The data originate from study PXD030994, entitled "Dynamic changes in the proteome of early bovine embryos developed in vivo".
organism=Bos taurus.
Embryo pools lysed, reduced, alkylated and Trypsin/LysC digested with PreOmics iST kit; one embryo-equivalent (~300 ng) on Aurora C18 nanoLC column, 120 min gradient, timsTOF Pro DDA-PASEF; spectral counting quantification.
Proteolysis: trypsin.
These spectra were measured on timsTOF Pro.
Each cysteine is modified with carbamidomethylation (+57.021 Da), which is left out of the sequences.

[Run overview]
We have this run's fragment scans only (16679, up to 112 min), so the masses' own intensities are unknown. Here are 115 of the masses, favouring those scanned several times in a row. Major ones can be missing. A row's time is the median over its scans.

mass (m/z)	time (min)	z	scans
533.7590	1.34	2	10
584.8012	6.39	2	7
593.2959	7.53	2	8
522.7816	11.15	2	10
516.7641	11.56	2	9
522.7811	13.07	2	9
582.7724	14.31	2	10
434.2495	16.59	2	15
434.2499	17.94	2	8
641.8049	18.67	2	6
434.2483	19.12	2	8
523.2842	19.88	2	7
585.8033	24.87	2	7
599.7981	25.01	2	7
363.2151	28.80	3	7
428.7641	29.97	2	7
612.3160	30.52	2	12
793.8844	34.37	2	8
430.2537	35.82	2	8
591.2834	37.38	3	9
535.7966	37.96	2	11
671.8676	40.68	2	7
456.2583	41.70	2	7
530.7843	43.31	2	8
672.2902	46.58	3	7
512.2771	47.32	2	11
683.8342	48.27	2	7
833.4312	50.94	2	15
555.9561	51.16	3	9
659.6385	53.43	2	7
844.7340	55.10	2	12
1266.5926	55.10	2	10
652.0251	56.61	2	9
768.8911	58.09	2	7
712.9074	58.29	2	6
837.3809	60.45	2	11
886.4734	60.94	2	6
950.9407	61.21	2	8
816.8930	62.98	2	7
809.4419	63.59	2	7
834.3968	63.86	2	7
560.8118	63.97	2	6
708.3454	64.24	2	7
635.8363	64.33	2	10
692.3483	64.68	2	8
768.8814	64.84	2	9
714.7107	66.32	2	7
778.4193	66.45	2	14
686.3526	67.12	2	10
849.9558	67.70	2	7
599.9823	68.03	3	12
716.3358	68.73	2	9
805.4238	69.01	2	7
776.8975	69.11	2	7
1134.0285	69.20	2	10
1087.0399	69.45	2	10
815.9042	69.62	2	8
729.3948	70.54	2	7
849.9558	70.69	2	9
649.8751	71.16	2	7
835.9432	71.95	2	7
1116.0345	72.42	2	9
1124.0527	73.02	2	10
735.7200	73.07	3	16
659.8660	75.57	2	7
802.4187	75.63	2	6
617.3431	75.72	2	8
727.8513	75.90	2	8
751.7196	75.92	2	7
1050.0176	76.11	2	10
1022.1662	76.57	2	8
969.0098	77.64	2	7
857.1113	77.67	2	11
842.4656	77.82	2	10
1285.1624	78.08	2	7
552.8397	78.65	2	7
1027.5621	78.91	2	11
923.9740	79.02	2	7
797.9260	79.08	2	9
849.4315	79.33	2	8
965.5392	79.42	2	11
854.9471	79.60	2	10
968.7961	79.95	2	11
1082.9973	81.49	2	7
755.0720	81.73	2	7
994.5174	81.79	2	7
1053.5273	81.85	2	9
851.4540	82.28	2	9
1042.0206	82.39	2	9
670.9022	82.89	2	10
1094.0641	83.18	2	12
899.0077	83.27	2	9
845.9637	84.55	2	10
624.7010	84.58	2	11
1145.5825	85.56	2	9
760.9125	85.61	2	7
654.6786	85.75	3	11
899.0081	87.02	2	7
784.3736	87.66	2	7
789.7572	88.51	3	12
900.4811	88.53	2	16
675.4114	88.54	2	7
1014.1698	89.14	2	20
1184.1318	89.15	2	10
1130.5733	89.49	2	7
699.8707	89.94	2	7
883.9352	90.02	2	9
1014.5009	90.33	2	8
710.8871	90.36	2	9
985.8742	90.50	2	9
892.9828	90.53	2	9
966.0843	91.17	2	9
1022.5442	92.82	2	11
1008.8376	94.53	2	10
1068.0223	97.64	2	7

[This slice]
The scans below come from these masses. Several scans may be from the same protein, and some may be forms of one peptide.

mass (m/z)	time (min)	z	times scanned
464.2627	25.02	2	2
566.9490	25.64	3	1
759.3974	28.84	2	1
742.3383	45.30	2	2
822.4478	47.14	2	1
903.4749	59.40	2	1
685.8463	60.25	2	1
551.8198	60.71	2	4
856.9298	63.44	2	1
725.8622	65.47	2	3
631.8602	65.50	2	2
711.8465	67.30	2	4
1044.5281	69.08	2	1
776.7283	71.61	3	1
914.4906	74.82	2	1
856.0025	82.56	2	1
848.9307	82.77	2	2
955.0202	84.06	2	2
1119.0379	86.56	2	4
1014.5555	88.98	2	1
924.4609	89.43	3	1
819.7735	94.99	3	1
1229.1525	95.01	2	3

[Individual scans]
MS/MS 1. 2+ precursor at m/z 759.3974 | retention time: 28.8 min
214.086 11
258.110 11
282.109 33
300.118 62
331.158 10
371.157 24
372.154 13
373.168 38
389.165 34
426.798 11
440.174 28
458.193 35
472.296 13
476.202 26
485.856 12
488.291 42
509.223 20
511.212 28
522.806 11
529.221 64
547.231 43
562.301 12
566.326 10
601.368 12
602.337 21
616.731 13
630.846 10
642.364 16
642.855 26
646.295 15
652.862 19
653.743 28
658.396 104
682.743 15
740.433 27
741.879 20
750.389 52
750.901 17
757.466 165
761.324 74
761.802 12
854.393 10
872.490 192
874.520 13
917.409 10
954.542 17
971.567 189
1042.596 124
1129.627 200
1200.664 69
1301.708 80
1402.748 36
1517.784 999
Assigned peaks: 488.291 y4, 601.368 y5 +L, 658.396 y6 +G, 757.466 y7 +V, 872.490 y8 +D, 971.567 y9 +V, 1042.596 y10 +A, 1129.627 y11 +S, 1200.664 y12 +A, 1301.708 y13 +T, 1402.748 y14 +T, 389.165 b4, 476.202 b5 +S, 547.231 b6 +A, 646.295 b7 +V, 761.324 b8 +D, 917.409 b10 +VG, 740.433 y7-NH3, 954.542 y9-NH3, 642.364 y13-H2O++, 642.855 y13-NH3++, 300.118 b3-H2O, 371.157 b4-H2O, 458.193 b5-H2O, 529.221 b6-H2O, 750.389 p-H2O++, 1517.784 p, 331.158 TASA internal, 373.168 SAVD internal
Shortlist:
#1 DTTASAVDVGLRQGK - 0.99

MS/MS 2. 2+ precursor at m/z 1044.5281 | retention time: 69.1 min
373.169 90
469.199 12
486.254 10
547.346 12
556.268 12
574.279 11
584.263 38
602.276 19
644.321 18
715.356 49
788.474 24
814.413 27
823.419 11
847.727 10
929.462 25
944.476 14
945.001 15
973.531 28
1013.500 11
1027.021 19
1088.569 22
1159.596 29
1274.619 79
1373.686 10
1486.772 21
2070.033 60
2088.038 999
Assigned peaks: 973.531 y8, 1088.569 y9 +D, 1159.596 y10 +A, 1274.619 y11 +D, 1373.686 y12 +V, 1486.772 y13 +L, 944.476 y18++, 373.169 b4, 602.276 b7 +ASA, 715.356 b8 +L, 929.462 b10 +VD, 814.413 y15-NH3++, 584.263 b7-H2O, 574.279 a7, 2088.038 p
Shortlist:
#1 AEATASALVDADADLEERLK - 0.90

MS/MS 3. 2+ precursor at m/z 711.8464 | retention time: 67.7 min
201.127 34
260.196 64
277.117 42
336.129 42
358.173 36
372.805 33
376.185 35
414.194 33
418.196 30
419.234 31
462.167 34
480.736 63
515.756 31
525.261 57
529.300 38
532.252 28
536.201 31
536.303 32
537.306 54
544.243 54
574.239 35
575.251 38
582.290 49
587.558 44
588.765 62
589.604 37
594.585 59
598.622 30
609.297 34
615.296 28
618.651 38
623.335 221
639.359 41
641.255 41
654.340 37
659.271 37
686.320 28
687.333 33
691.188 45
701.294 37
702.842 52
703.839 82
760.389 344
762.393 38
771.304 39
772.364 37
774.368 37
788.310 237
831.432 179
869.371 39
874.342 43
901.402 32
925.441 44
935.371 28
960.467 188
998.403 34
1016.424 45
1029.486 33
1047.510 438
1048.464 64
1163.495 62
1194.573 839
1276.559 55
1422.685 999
Assigned peaks: 260.196 y2 +LK, 536.303 y4 +EF, 623.335 y5 +S, 760.389 y6 +H, 831.432 y7 +A, 960.467 y8 +E, 480.736 y8++, 1047.510 y9 +S, 1194.573 y10 +F, 654.340 y11++ +L, 376.185 b3 +DLF, 1016.424 b9, 1163.495 b10 +F, 1276.559 b11 +L, 1029.486 y9-H2O, 358.173 b3-H2O, 574.239 b5-H2O, 869.371 b8-H2O, 998.403 b9-H2O, 702.842 p-H2O++, 1422.685 p, 277.117 EF internal
Shortlist:
#1 DLFSEAHSEFLK - 0.99

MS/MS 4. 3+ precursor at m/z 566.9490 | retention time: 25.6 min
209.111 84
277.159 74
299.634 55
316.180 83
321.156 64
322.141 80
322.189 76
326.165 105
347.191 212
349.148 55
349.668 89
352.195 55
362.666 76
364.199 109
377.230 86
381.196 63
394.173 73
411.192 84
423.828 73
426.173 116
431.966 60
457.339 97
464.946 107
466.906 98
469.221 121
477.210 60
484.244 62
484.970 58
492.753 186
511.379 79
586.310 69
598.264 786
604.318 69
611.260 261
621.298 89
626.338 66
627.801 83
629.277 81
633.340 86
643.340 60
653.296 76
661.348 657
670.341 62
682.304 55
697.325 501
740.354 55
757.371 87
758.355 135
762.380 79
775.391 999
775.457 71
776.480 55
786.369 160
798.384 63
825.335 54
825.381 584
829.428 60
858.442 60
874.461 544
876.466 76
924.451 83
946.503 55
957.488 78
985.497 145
Assigned peaks: 347.191 y3 +AEK, 661.348 y7, 775.391 y8 +N, 874.461 y9 +V, 322.189 b3 +AHL, 469.221 b4 +M(+15.99), 598.264 b5 +E, 299.634 b5++, 697.325 b6 +V, 825.381 b7 +Q, 924.451 b8 +V, 586.310 y6-H2O, 643.340 y7-H2O, 757.371 y8-H2O, 758.355 y8-NH3, 985.497 y10-NH3, 492.753 y10-H2O++
Shortlist:
#1 AHLM(+15.99)EVQVNGGTVAEK - 0.99

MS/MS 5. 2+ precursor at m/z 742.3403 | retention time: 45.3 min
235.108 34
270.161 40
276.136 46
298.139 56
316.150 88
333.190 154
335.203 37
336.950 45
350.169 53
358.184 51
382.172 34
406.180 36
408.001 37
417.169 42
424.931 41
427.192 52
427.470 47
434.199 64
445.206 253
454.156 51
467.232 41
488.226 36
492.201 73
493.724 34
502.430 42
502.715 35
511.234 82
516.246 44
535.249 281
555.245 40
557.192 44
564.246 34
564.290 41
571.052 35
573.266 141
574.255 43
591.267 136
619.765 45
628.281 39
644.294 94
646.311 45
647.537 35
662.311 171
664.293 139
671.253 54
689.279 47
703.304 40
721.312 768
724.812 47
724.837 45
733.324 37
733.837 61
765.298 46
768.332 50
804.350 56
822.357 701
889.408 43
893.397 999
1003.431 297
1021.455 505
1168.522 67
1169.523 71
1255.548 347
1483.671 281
Assigned peaks: 333.190 y2 +WK, 535.249 y4 +SD, 664.293 y5 +E, 721.312 y6 +G, 822.357 y7 +T, 893.397 y8 +A, 1021.455 y9 +Q, 511.234 y9++, 1168.522 y10 +F, 1255.548 y11 +S, 628.281 y11++, 316.150 b3 +EVS, 591.267 b5 +FQ, 662.311 b6 +A, 703.304 y6-H2O, 804.350 y7-H2O, 1003.431 y9-H2O, 502.715 y9-NH3++, 619.765 y11-NH3++, 298.139 b3-H2O, 445.206 b4-H2O, 573.266 b5-H2O, 574.255 b5-NH3, 644.294 b6-H2O, 733.324 p-H2O++, 1483.671 p, 235.108 SF internal, 434.199 SFQA internal, 1169.523 y10 iso1
Shortlist:
#1 EVSFQATGESDWK - 0.99

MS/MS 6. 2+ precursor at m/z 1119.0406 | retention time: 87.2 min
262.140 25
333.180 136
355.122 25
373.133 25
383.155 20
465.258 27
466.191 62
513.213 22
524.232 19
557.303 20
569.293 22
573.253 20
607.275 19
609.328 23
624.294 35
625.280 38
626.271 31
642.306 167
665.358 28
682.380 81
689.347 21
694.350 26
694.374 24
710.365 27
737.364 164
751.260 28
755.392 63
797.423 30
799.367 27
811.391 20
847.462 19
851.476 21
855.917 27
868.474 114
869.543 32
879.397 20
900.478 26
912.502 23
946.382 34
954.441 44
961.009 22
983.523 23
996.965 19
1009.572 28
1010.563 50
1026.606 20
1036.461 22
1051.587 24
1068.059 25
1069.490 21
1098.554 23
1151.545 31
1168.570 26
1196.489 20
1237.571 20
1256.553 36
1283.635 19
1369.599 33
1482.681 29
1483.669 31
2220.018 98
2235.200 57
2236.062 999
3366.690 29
Assigned peaks: 262.140 y2 +DK, 333.180 y3 +A, 1069.490 y9, 1369.599 y12 +NDA, 1482.681 y13 +L, 373.133 b3 +EEN, 642.306 b6 +GVL, 755.392 b7 +I, 868.474 b8 +L, 1168.570 b11 +NDA, 355.122 b3-H2O, 624.294 b6-H2O, 625.280 b6-NH3, 1151.545 b11-NH3
Shortlist:
#1 EENGVLILNDANFDNFVADK - 0.90

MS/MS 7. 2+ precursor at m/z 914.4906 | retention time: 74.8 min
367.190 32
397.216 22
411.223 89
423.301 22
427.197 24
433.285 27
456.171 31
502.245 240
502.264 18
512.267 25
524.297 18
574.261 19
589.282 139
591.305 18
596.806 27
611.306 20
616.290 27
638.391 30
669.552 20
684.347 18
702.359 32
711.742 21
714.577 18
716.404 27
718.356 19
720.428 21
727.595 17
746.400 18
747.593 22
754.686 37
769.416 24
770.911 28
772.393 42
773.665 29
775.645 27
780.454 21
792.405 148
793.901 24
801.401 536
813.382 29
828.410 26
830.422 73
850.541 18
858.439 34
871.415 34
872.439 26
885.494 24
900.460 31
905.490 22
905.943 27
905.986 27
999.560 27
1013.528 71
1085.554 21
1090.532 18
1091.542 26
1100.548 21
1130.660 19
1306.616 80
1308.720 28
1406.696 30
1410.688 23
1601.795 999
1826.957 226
Assigned peaks: 502.245 y4, 589.282 y5 +S, 702.359 y6 +L, 830.422 y7 +Q, 1090.532 y9 +M(+15.99)L, 1306.616 y11 +DT, 1601.795 y14 +PVV, 801.401 y14++, 423.301 b4, 684.347 y6-H2O, 813.382 y7-NH3, 792.405 y14-H2O++, 720.428 b7-H2O, 1308.720 b12-H2O, 905.490 p-H2O++, 905.986 p-NH3++, 411.223 PVVD internal, 502.264 M(+15.99)LQL internal, 512.267 PVVDT internal
Shortlist:
#1 LLPVVDTM(+15.99)LQLSPEEK - 0.99

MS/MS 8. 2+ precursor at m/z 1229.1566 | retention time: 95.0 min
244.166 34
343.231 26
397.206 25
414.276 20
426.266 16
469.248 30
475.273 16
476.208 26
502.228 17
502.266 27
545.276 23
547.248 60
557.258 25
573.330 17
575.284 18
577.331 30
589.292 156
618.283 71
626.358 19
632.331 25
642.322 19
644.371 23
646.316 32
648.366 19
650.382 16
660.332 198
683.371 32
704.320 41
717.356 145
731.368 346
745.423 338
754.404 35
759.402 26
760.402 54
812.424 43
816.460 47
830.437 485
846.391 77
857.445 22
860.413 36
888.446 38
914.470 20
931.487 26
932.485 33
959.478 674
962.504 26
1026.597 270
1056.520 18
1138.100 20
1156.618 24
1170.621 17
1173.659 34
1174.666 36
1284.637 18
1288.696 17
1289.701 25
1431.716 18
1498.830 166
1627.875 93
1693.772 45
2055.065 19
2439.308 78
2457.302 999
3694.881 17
Assigned peaks: 244.166 y2 +PK, 343.231 y3 +V, 414.276 y4 +A, 577.331 y5 +Y, 648.366 y6 +A, 745.423 y7 +P, 816.460 y8 +A, 1026.597 y10 +PL, 1173.659 y11 +F, 1288.696 y12 +D, 1498.830 y14 +PI, 1627.875 y15 +E, 2055.065 y20, 589.292 b6, 660.332 b7 +A, 731.368 b8 +A, 830.437 b9 +V, 959.478 b10 +E, 1056.520 b11 +P, 1284.637 b13 +ID, 1431.716 b14 +F, 1156.618 y11-NH3, 642.322 b7-H2O, 812.424 b9-H2O, 931.487 a10, 2457.302 p, 397.206 AVEP internal, 502.266 PAYAV internal, 683.371 PIDFPL internal, 1174.666 y11 iso1, 1289.701 y12 iso1
Shortlist:
#1 IAAFADAAVEPIDFPLAPAYAVPK - 0.99

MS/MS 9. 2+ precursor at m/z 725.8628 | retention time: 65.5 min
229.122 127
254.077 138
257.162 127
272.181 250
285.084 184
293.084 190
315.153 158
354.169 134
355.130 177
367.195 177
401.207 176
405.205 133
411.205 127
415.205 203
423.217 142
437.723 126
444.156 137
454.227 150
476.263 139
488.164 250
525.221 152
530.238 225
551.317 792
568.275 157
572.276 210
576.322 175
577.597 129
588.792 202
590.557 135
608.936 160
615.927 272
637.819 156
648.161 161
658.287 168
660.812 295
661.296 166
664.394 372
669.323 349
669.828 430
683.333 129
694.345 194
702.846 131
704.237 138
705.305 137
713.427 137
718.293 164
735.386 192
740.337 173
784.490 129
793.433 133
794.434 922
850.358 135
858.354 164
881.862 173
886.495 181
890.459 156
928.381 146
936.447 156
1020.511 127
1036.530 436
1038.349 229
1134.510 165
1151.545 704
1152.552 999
Assigned peaks: 367.195 y3 +GYK, 551.317 y5 +LA, 664.394 y6 +I, 793.433 y7 +E, 1036.530 y9 +NE, 1151.545 y10 +D, 669.323 y11++ +W, 415.205 b3 +IWD, 658.287 b5 +NE, 1134.510 y10-NH3, 660.812 y11-NH3++, 272.181 a2, 488.164 DNEE internal, 669.828 y11++ iso1, 1152.552 y10 iso1
Shortlist:
#1 IWDNEEILAGYK - 0.99

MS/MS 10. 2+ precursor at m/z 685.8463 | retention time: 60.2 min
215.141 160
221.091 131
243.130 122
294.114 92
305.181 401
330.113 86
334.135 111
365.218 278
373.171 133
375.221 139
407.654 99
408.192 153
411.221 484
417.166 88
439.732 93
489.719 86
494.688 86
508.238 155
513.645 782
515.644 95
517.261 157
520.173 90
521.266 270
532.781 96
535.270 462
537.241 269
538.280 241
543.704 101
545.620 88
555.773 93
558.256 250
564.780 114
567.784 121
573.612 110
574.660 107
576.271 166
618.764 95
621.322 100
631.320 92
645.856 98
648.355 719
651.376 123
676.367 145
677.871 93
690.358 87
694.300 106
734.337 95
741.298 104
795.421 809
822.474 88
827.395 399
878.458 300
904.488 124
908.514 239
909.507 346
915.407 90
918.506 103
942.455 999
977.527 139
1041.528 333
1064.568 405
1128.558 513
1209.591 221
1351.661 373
Assigned peaks: 305.181 y3 +SAK, 535.270 y5 +ET, 648.355 y6 +I, 795.421 y7 +F, 942.455 y8 +M(+15.99), 1041.528 y9 +V, 521.266 y9++, 1128.558 y10 +S, 564.780 y10++, 621.322 y11++ +L, 243.130 b2 +EL, 576.271 b5 +SVM(+15.99), 517.261 y5-H2O, 631.320 y6-NH3, 878.458 y8-CH4SO, 977.527 y9-CH4SO, 532.781 y10-CH4SO++, 555.773 y10-H2O++, 411.221 b4-H2O, 558.256 b5-H2O, 215.141 a2, 408.192 M(+15.99)FI internal
Shortlist:
#1 ELSVM(+15.99)FIETSAK - 0.99

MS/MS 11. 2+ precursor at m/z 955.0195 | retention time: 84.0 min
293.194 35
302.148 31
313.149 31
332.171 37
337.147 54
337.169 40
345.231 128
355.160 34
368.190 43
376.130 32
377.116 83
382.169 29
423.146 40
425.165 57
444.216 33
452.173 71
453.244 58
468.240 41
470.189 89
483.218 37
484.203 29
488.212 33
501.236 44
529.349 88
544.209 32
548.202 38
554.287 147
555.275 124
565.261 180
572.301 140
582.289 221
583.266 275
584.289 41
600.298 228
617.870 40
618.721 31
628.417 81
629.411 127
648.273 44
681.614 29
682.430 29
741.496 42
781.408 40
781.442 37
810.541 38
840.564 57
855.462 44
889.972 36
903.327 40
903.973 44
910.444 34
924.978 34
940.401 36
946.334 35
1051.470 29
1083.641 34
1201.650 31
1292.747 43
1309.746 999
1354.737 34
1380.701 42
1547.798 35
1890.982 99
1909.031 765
Assigned peaks: 345.231 y3 +GLR, 529.349 y5 +AI, 628.417 y6 +V, 741.496 y7 +L, 840.564 y8 +V, 1083.641 y10 +QD, 1309.746 y12 +PE, 444.216 b4, 501.236 b5 +G, 600.298 b6 +V, 1380.701 b13, 781.442 y15-H2O++, 889.972 y17-NH3++, 483.218 b5-H2O, 484.203 b5-NH3, 582.289 b6-H2O, 583.266 b6-NH3, 1051.470 b10-H2O, 1547.798 b15-NH3, 572.301 a6, 1909.031 p, 355.160 PEQ internal, 470.189 PEQD internal
Shortlist:
#1 LSENGVPEQDVLVAIGLR - 0.99

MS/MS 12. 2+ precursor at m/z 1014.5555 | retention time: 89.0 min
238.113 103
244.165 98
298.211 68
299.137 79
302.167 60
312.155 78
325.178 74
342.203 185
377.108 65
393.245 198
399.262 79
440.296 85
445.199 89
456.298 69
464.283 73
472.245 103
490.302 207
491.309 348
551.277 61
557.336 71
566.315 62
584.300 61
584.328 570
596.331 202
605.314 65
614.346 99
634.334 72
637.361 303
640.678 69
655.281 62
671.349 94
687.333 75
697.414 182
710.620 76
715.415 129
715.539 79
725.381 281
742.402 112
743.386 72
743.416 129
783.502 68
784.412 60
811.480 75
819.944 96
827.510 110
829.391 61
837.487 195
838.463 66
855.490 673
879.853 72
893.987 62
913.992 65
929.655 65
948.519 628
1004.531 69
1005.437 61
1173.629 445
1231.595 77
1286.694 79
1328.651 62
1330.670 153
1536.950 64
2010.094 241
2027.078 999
Assigned peaks: 393.245 y3 +VFK, 490.302 y4 +P, 637.361 y5 +F, 948.519 y8 +PDV, 1173.629 y10 +PQ, 1286.694 y11 +L, 298.211 b3 +ALL, 399.262 b4 +T, 614.346 b6 +TN, 742.402 b7 +Q, 855.490 b8 +L, 913.992 y16-NH3++, 596.331 b6-H2O, 725.381 b7-NH3, 837.487 b8-H2O, 838.463 b8-NH3, 312.155 PDV internal, 445.199 TTNQ internal
Shortlist:
#1 ALLTTNQLPQPDVFPVFK - 0.99

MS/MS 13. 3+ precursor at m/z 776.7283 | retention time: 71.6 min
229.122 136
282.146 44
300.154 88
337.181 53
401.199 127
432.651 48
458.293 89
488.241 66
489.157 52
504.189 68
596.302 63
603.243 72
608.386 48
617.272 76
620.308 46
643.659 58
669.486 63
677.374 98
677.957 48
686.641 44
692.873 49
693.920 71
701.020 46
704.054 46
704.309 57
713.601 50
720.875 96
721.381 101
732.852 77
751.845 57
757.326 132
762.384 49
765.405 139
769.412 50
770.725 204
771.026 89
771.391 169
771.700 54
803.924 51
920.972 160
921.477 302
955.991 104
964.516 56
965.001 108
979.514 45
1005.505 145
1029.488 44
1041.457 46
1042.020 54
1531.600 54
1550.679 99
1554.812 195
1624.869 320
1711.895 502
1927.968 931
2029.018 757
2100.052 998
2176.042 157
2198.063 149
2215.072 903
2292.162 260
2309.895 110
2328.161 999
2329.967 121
Assigned peaks: 458.293 y4, 765.405 y7 +SGY, 979.514 y9 +DV, 720.875 y13++, 1624.869 y15 +AL, 1711.895 y16 +S, 920.972 y17++ +E, 1927.968 y18 +S, 2029.018 y19 +T, 2100.052 y20 +A, 2215.072 y21 +D, 229.122 b2 +ID, 300.154 b3 +A, 401.199 b4 +T, 488.241 b5 +S, 617.272 b6 +E, 704.309 b7 +S, 732.852 b14++, 803.924 y15-H2O++, 955.991 y18-NH3++, 1042.020 y20-NH3++, 2198.063 y21-NH3, 282.146 b3-H2O, 757.326 b8-H2O, 770.725 p-H2O+++, 2328.161 p, 721.381 y13++ iso1, 921.477 y17++ iso1
Shortlist:
#1 IDATSESALASRFDVSGYPTIK - 0.99

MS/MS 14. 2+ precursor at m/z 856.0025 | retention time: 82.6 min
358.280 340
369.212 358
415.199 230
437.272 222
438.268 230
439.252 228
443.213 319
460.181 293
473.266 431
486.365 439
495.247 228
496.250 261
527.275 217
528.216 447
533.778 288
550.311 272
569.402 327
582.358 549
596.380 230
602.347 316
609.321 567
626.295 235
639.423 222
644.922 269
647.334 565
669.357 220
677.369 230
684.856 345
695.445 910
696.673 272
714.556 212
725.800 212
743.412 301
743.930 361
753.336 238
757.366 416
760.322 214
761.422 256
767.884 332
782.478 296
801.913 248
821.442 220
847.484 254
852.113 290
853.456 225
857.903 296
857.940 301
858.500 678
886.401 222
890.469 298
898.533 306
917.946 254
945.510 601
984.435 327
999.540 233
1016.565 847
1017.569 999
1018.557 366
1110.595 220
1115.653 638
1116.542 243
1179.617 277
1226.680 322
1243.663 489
Assigned peaks: 486.365 y4, 858.500 y7 +QED, 945.510 y8 +S, 473.266 y8++, 1016.565 y9 +A, 596.380 b5, 695.445 b6 +V, 1110.595 b10, 999.540 y9-NH3, 1226.680 y11-NH3, 677.369 y12-H2O++, 847.484 p-NH3++, 1017.569 y9 iso1
Shortlist:
#1 LLLQQVASQEDILLK - 0.90

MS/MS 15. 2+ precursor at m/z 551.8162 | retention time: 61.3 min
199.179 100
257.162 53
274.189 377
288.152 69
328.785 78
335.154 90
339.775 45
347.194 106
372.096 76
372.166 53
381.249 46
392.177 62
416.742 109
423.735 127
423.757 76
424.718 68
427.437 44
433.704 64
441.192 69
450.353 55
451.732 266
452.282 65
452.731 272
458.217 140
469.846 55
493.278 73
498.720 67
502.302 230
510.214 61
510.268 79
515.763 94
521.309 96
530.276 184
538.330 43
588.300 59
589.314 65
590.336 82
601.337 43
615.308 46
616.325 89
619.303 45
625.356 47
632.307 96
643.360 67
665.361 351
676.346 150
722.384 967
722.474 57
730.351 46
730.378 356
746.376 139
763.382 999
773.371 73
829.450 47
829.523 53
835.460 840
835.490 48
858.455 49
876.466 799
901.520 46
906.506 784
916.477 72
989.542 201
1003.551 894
Assigned peaks: 274.189 y2 +VR, 502.302 y4 +LD, 665.361 y5 +Y, 722.384 y6 +G, 835.460 y7 +L, 906.506 y8 +A, 1003.551 y9 +P, 381.249 b4, 601.337 b6 +GY, 829.450 b8 +LD, 257.162 y2-NH3, 493.278 y9-H2O++
Shortlist:
#1 VPALGYLDVR - 0.99

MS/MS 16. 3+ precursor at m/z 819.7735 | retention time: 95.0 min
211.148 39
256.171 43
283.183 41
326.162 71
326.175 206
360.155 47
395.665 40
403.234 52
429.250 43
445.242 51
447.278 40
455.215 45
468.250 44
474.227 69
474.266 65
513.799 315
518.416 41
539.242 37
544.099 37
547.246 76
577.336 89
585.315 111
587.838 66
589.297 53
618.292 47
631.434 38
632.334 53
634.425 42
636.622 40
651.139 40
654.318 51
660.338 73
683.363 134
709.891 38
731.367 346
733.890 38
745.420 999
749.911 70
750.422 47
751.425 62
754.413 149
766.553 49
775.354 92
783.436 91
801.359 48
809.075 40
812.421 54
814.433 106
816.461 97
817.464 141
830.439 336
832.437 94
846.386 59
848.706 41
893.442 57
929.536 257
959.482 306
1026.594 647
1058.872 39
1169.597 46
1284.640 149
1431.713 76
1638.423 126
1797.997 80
Same neutral mass as scan 8, in a different charge state and at about the same time. Shared peaks include scan 8's b9, b10, b13, b14, y5, y7, y8 and y10.
Assigned peaks: 577.336 y5, 745.420 y7 +PA, 816.461 y8 +A, 929.536 y9 +L, 1026.594 y10 +P, 513.799 y10++, 749.911 y14++, 814.433 y15++ +E, 1797.997 y17 +AV, 403.234 b4, 474.266 b5 +A, 589.297 b6 +D, 660.338 b7 +A, 731.367 b8 +A, 830.439 b9 +V, 959.482 b10 +E, 1169.597 b12 +PI, 1284.640 b13 +D, 1431.713 b14 +F, 812.421 b9-H2O, 632.334 a7, 360.155 DFP internal, 429.250 FPLA internal, 455.215 EPID internal
Shortlist:
#1 IAAFADAAVEPIDFPLAPAYAVPK - 0.99

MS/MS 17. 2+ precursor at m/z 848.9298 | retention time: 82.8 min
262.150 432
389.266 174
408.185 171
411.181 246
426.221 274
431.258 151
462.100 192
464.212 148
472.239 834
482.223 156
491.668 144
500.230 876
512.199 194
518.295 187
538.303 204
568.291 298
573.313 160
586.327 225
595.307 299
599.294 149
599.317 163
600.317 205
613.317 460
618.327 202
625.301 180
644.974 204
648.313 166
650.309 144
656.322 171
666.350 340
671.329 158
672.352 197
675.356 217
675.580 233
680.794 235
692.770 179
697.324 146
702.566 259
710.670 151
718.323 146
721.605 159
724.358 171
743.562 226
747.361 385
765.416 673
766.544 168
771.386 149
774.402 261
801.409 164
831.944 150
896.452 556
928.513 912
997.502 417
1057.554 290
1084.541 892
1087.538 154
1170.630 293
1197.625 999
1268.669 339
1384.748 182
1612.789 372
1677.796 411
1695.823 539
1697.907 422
Assigned peaks: 262.150 y2 +SR, 538.303 y4 +LY, 666.350 y5 +Q, 765.416 y6 +V, 896.452 y7 +M, 997.502 y8 +T, 1084.541 y9 +S, 1197.625 y10 +L, 599.317 y10++, 1268.669 y11 +A, 500.230 b5, 613.317 b6 +L, 801.409 b8 +ST, 408.185 y3-NH3, 411.181 b4-H2O, 482.223 b5-H2O, 595.307 b6-H2O, 472.239 a5
Shortlist:
#1 ELEGALSTMVQLYSR - 0.99

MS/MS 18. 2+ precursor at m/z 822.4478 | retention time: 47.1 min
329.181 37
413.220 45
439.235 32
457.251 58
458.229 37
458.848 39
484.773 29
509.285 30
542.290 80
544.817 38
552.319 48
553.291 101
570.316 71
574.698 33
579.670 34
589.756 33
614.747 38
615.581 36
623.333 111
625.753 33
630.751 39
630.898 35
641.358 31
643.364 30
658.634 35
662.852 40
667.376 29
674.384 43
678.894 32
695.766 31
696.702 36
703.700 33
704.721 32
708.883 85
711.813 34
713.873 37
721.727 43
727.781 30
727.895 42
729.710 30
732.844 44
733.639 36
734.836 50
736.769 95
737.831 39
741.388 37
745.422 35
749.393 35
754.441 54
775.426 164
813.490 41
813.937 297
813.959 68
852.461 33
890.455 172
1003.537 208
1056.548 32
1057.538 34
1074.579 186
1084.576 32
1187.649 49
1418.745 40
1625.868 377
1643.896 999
Assigned peaks: 674.384 y5, 775.426 y6 +T, 890.455 y7 +D, 1003.537 y8 +I, 1074.579 y9 +A, 1187.649 y10 +L, 708.883 y12++ +TQ, 329.181 b3 +QVT, 570.316 b5 +QL, 641.358 b6 +A, 754.441 b7 +I, 749.393 b13++, 1056.548 y9-H2O, 1057.538 y9-NH3, 552.319 b5-H2O, 553.291 b5-NH3, 813.937 p-NH3++, 1643.896 p
Shortlist:
#1 QVTQLAIDTEERLK - 0.99

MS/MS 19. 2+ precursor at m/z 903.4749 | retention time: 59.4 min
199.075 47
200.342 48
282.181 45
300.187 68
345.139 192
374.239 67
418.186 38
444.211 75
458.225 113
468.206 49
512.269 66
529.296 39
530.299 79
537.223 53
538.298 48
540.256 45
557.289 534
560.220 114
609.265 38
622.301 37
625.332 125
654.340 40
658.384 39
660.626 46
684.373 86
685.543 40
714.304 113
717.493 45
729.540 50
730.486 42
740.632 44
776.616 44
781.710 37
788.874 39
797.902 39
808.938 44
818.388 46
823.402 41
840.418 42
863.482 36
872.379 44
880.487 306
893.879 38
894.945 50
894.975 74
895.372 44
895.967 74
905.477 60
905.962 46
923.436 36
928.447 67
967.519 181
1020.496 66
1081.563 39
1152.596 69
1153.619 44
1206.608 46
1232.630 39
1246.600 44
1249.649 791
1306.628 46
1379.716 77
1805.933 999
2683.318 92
Assigned peaks: 374.239 y3 +LNK, 684.373 y5 +FY, 880.487 y7 +PV, 967.519 y8 +S, 1081.563 y9 +N, 1152.596 y10 +A, 1249.649 y11 +P, 625.332 y11++, 300.187 b3 +IVS, 557.289 b5 +QE, 654.340 b6 +P, 1232.630 y11-NH3, 788.874 y14-NH3++, 282.181 b3-H2O, 529.296 a5, 1805.933 p, 345.139 SQE internal
Shortlist:
#1 IVSQEPANSPVFYLNK - 0.99

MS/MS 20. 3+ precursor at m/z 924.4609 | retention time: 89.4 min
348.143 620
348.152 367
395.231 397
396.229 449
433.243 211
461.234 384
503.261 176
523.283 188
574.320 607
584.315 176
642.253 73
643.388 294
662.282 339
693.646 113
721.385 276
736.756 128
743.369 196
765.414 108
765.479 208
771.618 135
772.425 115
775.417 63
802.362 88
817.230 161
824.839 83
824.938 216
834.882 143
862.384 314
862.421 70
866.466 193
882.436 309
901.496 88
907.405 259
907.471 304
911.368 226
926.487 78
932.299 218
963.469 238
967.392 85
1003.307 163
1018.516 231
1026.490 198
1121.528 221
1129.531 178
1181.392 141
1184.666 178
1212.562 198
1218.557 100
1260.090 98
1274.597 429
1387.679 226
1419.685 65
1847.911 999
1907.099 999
Assigned peaks: none
Shortlist: unidentified
A peptide near this m/z would explain some peaks: AEFLIFM(+15.99)NTELGAFTK (2+, m/z 924.47): 348.152 b3, 395.231 y3, 574.320 b5, 765.414 y7, 866.466 y8, 1212.562 b10

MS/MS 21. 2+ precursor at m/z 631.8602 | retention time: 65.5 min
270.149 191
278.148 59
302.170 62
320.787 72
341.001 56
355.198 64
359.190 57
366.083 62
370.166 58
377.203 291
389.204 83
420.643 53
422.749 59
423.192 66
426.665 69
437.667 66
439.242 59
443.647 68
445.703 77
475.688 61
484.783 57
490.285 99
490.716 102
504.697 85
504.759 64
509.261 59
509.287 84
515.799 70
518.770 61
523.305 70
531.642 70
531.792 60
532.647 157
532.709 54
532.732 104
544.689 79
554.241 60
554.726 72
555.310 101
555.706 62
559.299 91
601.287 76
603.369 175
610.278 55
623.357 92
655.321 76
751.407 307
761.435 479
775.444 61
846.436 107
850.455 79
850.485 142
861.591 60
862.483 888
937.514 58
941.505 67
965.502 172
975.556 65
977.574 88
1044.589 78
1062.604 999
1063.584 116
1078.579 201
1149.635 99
Assigned peaks: 377.203 y3 +TEK, 490.285 y4 +L, 603.369 y5 +L, 761.435 y7 +SA, 862.483 y8 +T, 975.556 y9 +I, 1062.604 y10 +S, 359.190 y3-H2O, 422.749 y8-H2O++, 1044.589 y10-H2O, 270.149 b3-H2O, 623.357 p-NH3++, 302.170 SIT internal, 389.204 SITS internal
Shortlist:
#1 SISITSALLTEK - 0.99

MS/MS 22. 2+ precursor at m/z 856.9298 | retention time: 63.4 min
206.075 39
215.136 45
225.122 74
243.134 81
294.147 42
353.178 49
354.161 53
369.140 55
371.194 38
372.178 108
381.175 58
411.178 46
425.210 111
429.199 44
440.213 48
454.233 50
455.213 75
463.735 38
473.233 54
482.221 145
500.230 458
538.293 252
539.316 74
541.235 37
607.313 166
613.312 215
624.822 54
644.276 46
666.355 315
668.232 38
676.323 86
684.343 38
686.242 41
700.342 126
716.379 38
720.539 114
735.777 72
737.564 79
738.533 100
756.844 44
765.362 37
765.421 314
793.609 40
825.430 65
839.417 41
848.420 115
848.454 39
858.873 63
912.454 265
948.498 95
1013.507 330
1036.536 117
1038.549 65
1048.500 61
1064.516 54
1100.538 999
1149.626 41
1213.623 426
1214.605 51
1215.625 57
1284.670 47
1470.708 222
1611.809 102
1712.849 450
Against scan 17, this peptide measures about 16.00 Da heavier. The peaks in common include scan 17's b5, b6, y4, y5 and y6. Moved by the same mass, divided by the ion's charge: that scan's y7 to 912.454, y8 to 1013.507, y9 to 1100.538, y10 to 1213.623, y10++ to 607.313.
Assigned peaks: 425.210 y3 +YSR, 538.293 y4 +L, 666.355 y5 +Q, 765.421 y6 +V, 912.454 y7 +M(+15.99), 1013.507 y8 +T, 1100.538 y9 +S, 1213.623 y10 +L, 607.313 y10++, 1284.670 y11 +A, 1470.708 y13 +EG, 243.134 b2 +EL, 372.178 b3 +E, 429.199 b4 +G, 500.230 b5 +A, 613.312 b6 +L, 700.342 b7 +S, 848.454 y7-CH4SO, 1036.536 y9-CH4SO, 1149.626 y10-CH4SO, 225.122 b2-H2O, 354.161 b3-H2O, 482.221 b5-H2O, 215.136 a2, 848.420 p-NH3++, 1712.849 p
Shortlist:
#1 ELEGALSTM(+15.99)VQLYSR - 0.99

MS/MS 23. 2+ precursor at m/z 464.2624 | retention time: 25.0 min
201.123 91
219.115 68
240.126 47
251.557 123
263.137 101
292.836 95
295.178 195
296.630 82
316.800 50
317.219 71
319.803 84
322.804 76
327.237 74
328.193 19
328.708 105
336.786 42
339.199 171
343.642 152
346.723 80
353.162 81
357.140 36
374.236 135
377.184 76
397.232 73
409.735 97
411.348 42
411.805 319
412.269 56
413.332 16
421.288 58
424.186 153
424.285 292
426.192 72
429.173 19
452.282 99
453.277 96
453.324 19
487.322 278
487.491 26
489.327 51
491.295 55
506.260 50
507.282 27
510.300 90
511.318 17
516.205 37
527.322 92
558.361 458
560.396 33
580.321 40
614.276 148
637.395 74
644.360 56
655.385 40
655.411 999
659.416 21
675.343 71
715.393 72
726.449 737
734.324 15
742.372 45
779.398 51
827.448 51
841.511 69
Assigned peaks: 317.219 y3 +LGK, 374.236 y4 +G, 487.322 y5 +L, 558.361 y6 +A, 655.411 y7 +P, 726.449 y8 +A, 424.186 b5-NH3, 339.199 PALG internal, 452.282 PALGL internal
Shortlist:
#1 SNAPALGLGK - 0.99

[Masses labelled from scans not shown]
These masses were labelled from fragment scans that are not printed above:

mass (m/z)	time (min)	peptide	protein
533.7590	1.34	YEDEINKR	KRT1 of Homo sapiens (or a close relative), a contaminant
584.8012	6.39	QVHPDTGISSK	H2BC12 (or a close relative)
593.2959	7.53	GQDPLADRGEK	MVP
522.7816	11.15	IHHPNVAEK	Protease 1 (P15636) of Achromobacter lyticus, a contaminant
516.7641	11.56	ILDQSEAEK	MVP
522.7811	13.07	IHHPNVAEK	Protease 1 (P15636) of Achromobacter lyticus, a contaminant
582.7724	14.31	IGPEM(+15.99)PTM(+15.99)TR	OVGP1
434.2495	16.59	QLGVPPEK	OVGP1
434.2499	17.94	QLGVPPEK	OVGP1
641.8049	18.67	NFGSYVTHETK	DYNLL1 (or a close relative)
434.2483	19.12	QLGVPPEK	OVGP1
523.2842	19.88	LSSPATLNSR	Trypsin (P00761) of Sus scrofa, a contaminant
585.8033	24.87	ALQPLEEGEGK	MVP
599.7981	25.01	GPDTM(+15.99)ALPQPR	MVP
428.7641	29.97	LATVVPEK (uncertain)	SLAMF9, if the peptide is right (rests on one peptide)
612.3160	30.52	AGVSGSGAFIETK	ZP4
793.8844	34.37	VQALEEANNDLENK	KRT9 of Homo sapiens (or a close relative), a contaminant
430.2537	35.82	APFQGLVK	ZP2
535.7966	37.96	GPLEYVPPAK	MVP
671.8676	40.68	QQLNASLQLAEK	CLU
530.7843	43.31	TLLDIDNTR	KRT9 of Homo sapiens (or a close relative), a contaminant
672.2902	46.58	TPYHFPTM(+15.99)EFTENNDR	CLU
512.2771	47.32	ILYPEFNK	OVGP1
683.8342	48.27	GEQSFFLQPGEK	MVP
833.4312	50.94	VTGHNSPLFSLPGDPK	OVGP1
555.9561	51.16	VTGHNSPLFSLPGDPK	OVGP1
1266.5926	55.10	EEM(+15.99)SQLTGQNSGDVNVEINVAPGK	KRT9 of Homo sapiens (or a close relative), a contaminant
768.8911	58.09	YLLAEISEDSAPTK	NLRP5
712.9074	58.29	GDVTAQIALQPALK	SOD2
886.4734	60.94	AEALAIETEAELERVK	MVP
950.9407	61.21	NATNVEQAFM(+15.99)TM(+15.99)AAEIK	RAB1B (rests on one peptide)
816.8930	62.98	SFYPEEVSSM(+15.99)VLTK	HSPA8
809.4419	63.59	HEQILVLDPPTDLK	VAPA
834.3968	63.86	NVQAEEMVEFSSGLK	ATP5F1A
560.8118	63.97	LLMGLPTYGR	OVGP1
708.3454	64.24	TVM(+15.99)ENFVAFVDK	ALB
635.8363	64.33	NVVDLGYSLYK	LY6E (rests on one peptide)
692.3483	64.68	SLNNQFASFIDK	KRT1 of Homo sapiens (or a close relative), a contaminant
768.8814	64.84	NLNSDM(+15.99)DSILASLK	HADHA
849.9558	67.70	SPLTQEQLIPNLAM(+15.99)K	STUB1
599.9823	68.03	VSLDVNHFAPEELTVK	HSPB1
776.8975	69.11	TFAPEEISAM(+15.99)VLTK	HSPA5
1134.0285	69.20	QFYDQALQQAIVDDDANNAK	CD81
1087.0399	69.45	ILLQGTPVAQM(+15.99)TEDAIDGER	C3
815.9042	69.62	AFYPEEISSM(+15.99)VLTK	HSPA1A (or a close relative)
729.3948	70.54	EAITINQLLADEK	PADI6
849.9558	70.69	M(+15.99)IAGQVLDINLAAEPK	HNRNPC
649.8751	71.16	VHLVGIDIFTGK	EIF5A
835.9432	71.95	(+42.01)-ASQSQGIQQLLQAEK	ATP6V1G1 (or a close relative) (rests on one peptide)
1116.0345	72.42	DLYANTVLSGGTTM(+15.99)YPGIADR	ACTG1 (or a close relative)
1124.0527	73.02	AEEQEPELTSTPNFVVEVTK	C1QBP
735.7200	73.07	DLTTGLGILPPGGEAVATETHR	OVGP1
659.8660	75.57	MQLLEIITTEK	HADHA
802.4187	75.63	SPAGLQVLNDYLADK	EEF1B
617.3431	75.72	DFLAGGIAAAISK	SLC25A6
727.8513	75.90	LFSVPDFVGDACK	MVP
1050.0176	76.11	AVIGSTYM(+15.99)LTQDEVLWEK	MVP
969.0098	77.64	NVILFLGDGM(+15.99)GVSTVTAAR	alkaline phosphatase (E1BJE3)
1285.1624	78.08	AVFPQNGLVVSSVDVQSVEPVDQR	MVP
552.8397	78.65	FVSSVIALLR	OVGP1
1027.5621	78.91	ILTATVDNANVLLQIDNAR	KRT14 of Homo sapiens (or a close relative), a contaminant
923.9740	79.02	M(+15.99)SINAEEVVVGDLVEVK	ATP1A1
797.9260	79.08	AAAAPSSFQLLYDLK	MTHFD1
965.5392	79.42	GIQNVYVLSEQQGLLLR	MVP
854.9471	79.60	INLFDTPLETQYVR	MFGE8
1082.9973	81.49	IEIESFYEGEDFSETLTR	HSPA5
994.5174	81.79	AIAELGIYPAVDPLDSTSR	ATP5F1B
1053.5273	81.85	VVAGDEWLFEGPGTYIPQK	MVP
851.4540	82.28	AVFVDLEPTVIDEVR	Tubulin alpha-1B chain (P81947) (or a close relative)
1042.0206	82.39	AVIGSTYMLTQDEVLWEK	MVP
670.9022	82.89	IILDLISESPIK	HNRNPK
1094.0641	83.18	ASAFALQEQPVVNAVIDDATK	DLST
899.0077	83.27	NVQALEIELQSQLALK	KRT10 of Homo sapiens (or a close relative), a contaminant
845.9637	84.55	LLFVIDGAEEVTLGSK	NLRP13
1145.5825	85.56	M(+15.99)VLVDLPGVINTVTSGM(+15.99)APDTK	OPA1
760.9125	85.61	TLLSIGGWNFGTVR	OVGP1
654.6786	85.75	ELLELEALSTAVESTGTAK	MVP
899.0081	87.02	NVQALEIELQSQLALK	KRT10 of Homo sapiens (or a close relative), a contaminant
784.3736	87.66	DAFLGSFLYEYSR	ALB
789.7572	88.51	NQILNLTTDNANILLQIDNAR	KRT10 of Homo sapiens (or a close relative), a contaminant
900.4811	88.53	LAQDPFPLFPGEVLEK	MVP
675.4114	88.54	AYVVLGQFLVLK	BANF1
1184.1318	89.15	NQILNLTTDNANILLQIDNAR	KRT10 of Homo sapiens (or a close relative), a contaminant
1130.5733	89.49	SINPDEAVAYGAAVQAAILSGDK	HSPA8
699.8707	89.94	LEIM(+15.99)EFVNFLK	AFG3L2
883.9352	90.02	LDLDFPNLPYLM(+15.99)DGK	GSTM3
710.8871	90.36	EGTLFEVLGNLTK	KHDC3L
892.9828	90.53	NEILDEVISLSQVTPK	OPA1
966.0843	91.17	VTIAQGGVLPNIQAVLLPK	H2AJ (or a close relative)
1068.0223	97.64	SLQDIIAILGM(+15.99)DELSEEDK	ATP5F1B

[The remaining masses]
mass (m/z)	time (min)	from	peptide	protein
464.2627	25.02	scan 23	SNAPALGLGK	PLAT
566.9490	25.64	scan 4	AHLM(+15.99)EVQVNGGTVAEK	RPL3
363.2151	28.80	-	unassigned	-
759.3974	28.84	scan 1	DTTASAVDVGLRQGK	HADHA
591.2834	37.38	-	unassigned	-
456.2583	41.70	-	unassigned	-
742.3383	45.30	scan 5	EVSFQATGESDWK	C1QBP
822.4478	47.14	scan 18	QVTQLAIDTEERLK	EIF4G1
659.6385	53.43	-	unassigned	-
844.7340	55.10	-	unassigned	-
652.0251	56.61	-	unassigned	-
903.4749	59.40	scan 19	IVSQEPANSPVFYLNK	DSG2
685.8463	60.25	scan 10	ELSVM(+15.99)FIETSAK	RAB6B
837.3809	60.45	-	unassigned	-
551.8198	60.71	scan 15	VPALGYLDVR	LCN15
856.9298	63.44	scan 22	ELEGALSTM(+15.99)VQLYSR	LCN15
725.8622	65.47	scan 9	IWDNEEILAGYK	NARS
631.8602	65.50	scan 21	SISITSALLTEK	CLIP1
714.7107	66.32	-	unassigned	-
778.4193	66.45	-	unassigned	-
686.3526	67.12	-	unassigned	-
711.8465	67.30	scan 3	DLFSEAHSEFLK	PDIA3
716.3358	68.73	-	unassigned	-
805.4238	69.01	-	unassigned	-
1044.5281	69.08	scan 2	AEATASALVDADADLEERLK	CHMP2A
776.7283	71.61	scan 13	IDATSESALASRFDVSGYPTIK	PDIA4
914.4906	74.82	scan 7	LLPVVDTM(+15.99)LQLSPEEK	GCC2
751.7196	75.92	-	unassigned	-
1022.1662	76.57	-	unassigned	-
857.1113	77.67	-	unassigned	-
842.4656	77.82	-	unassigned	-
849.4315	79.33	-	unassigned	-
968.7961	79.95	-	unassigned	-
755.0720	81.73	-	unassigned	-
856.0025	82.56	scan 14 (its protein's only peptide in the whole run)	LLLQQVASQEDILLK	SMC1B (rests on one peptide)
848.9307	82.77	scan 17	ELEGALSTMVQLYSR	LCN15
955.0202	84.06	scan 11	LSENGVPEQDVLVAIGLR	HAPLN3
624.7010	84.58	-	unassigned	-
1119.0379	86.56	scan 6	EENGVLILNDANFDNFVADK	PDIA4
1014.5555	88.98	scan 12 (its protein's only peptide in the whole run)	ALLTTNQLPQPDVFPVFK	AATF (rests on one peptide)
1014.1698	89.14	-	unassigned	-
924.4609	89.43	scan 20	unassigned	-
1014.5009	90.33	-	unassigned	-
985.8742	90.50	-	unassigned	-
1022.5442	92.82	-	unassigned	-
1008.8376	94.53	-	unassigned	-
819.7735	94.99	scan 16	IAAFADAAVEPIDFPLAPAYAVPK	ACAT1
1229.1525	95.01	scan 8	IAAFADAAVEPIDFPLAPAYAVPK	ACAT1

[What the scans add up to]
- Scans 6 and 13: 2 peptides of Protein disulfide-isomerase A4 (PDIA4, Q29RV1). These scans cover residues 59-78 and 119-140 of its 643 residues.
- Scans 15, 17 and 22: 2 peptides of Lipocalin 15 (LCN15, A0AAA9T3V5). These scans cover residues 101-110 and 127-141 of its 184 residues.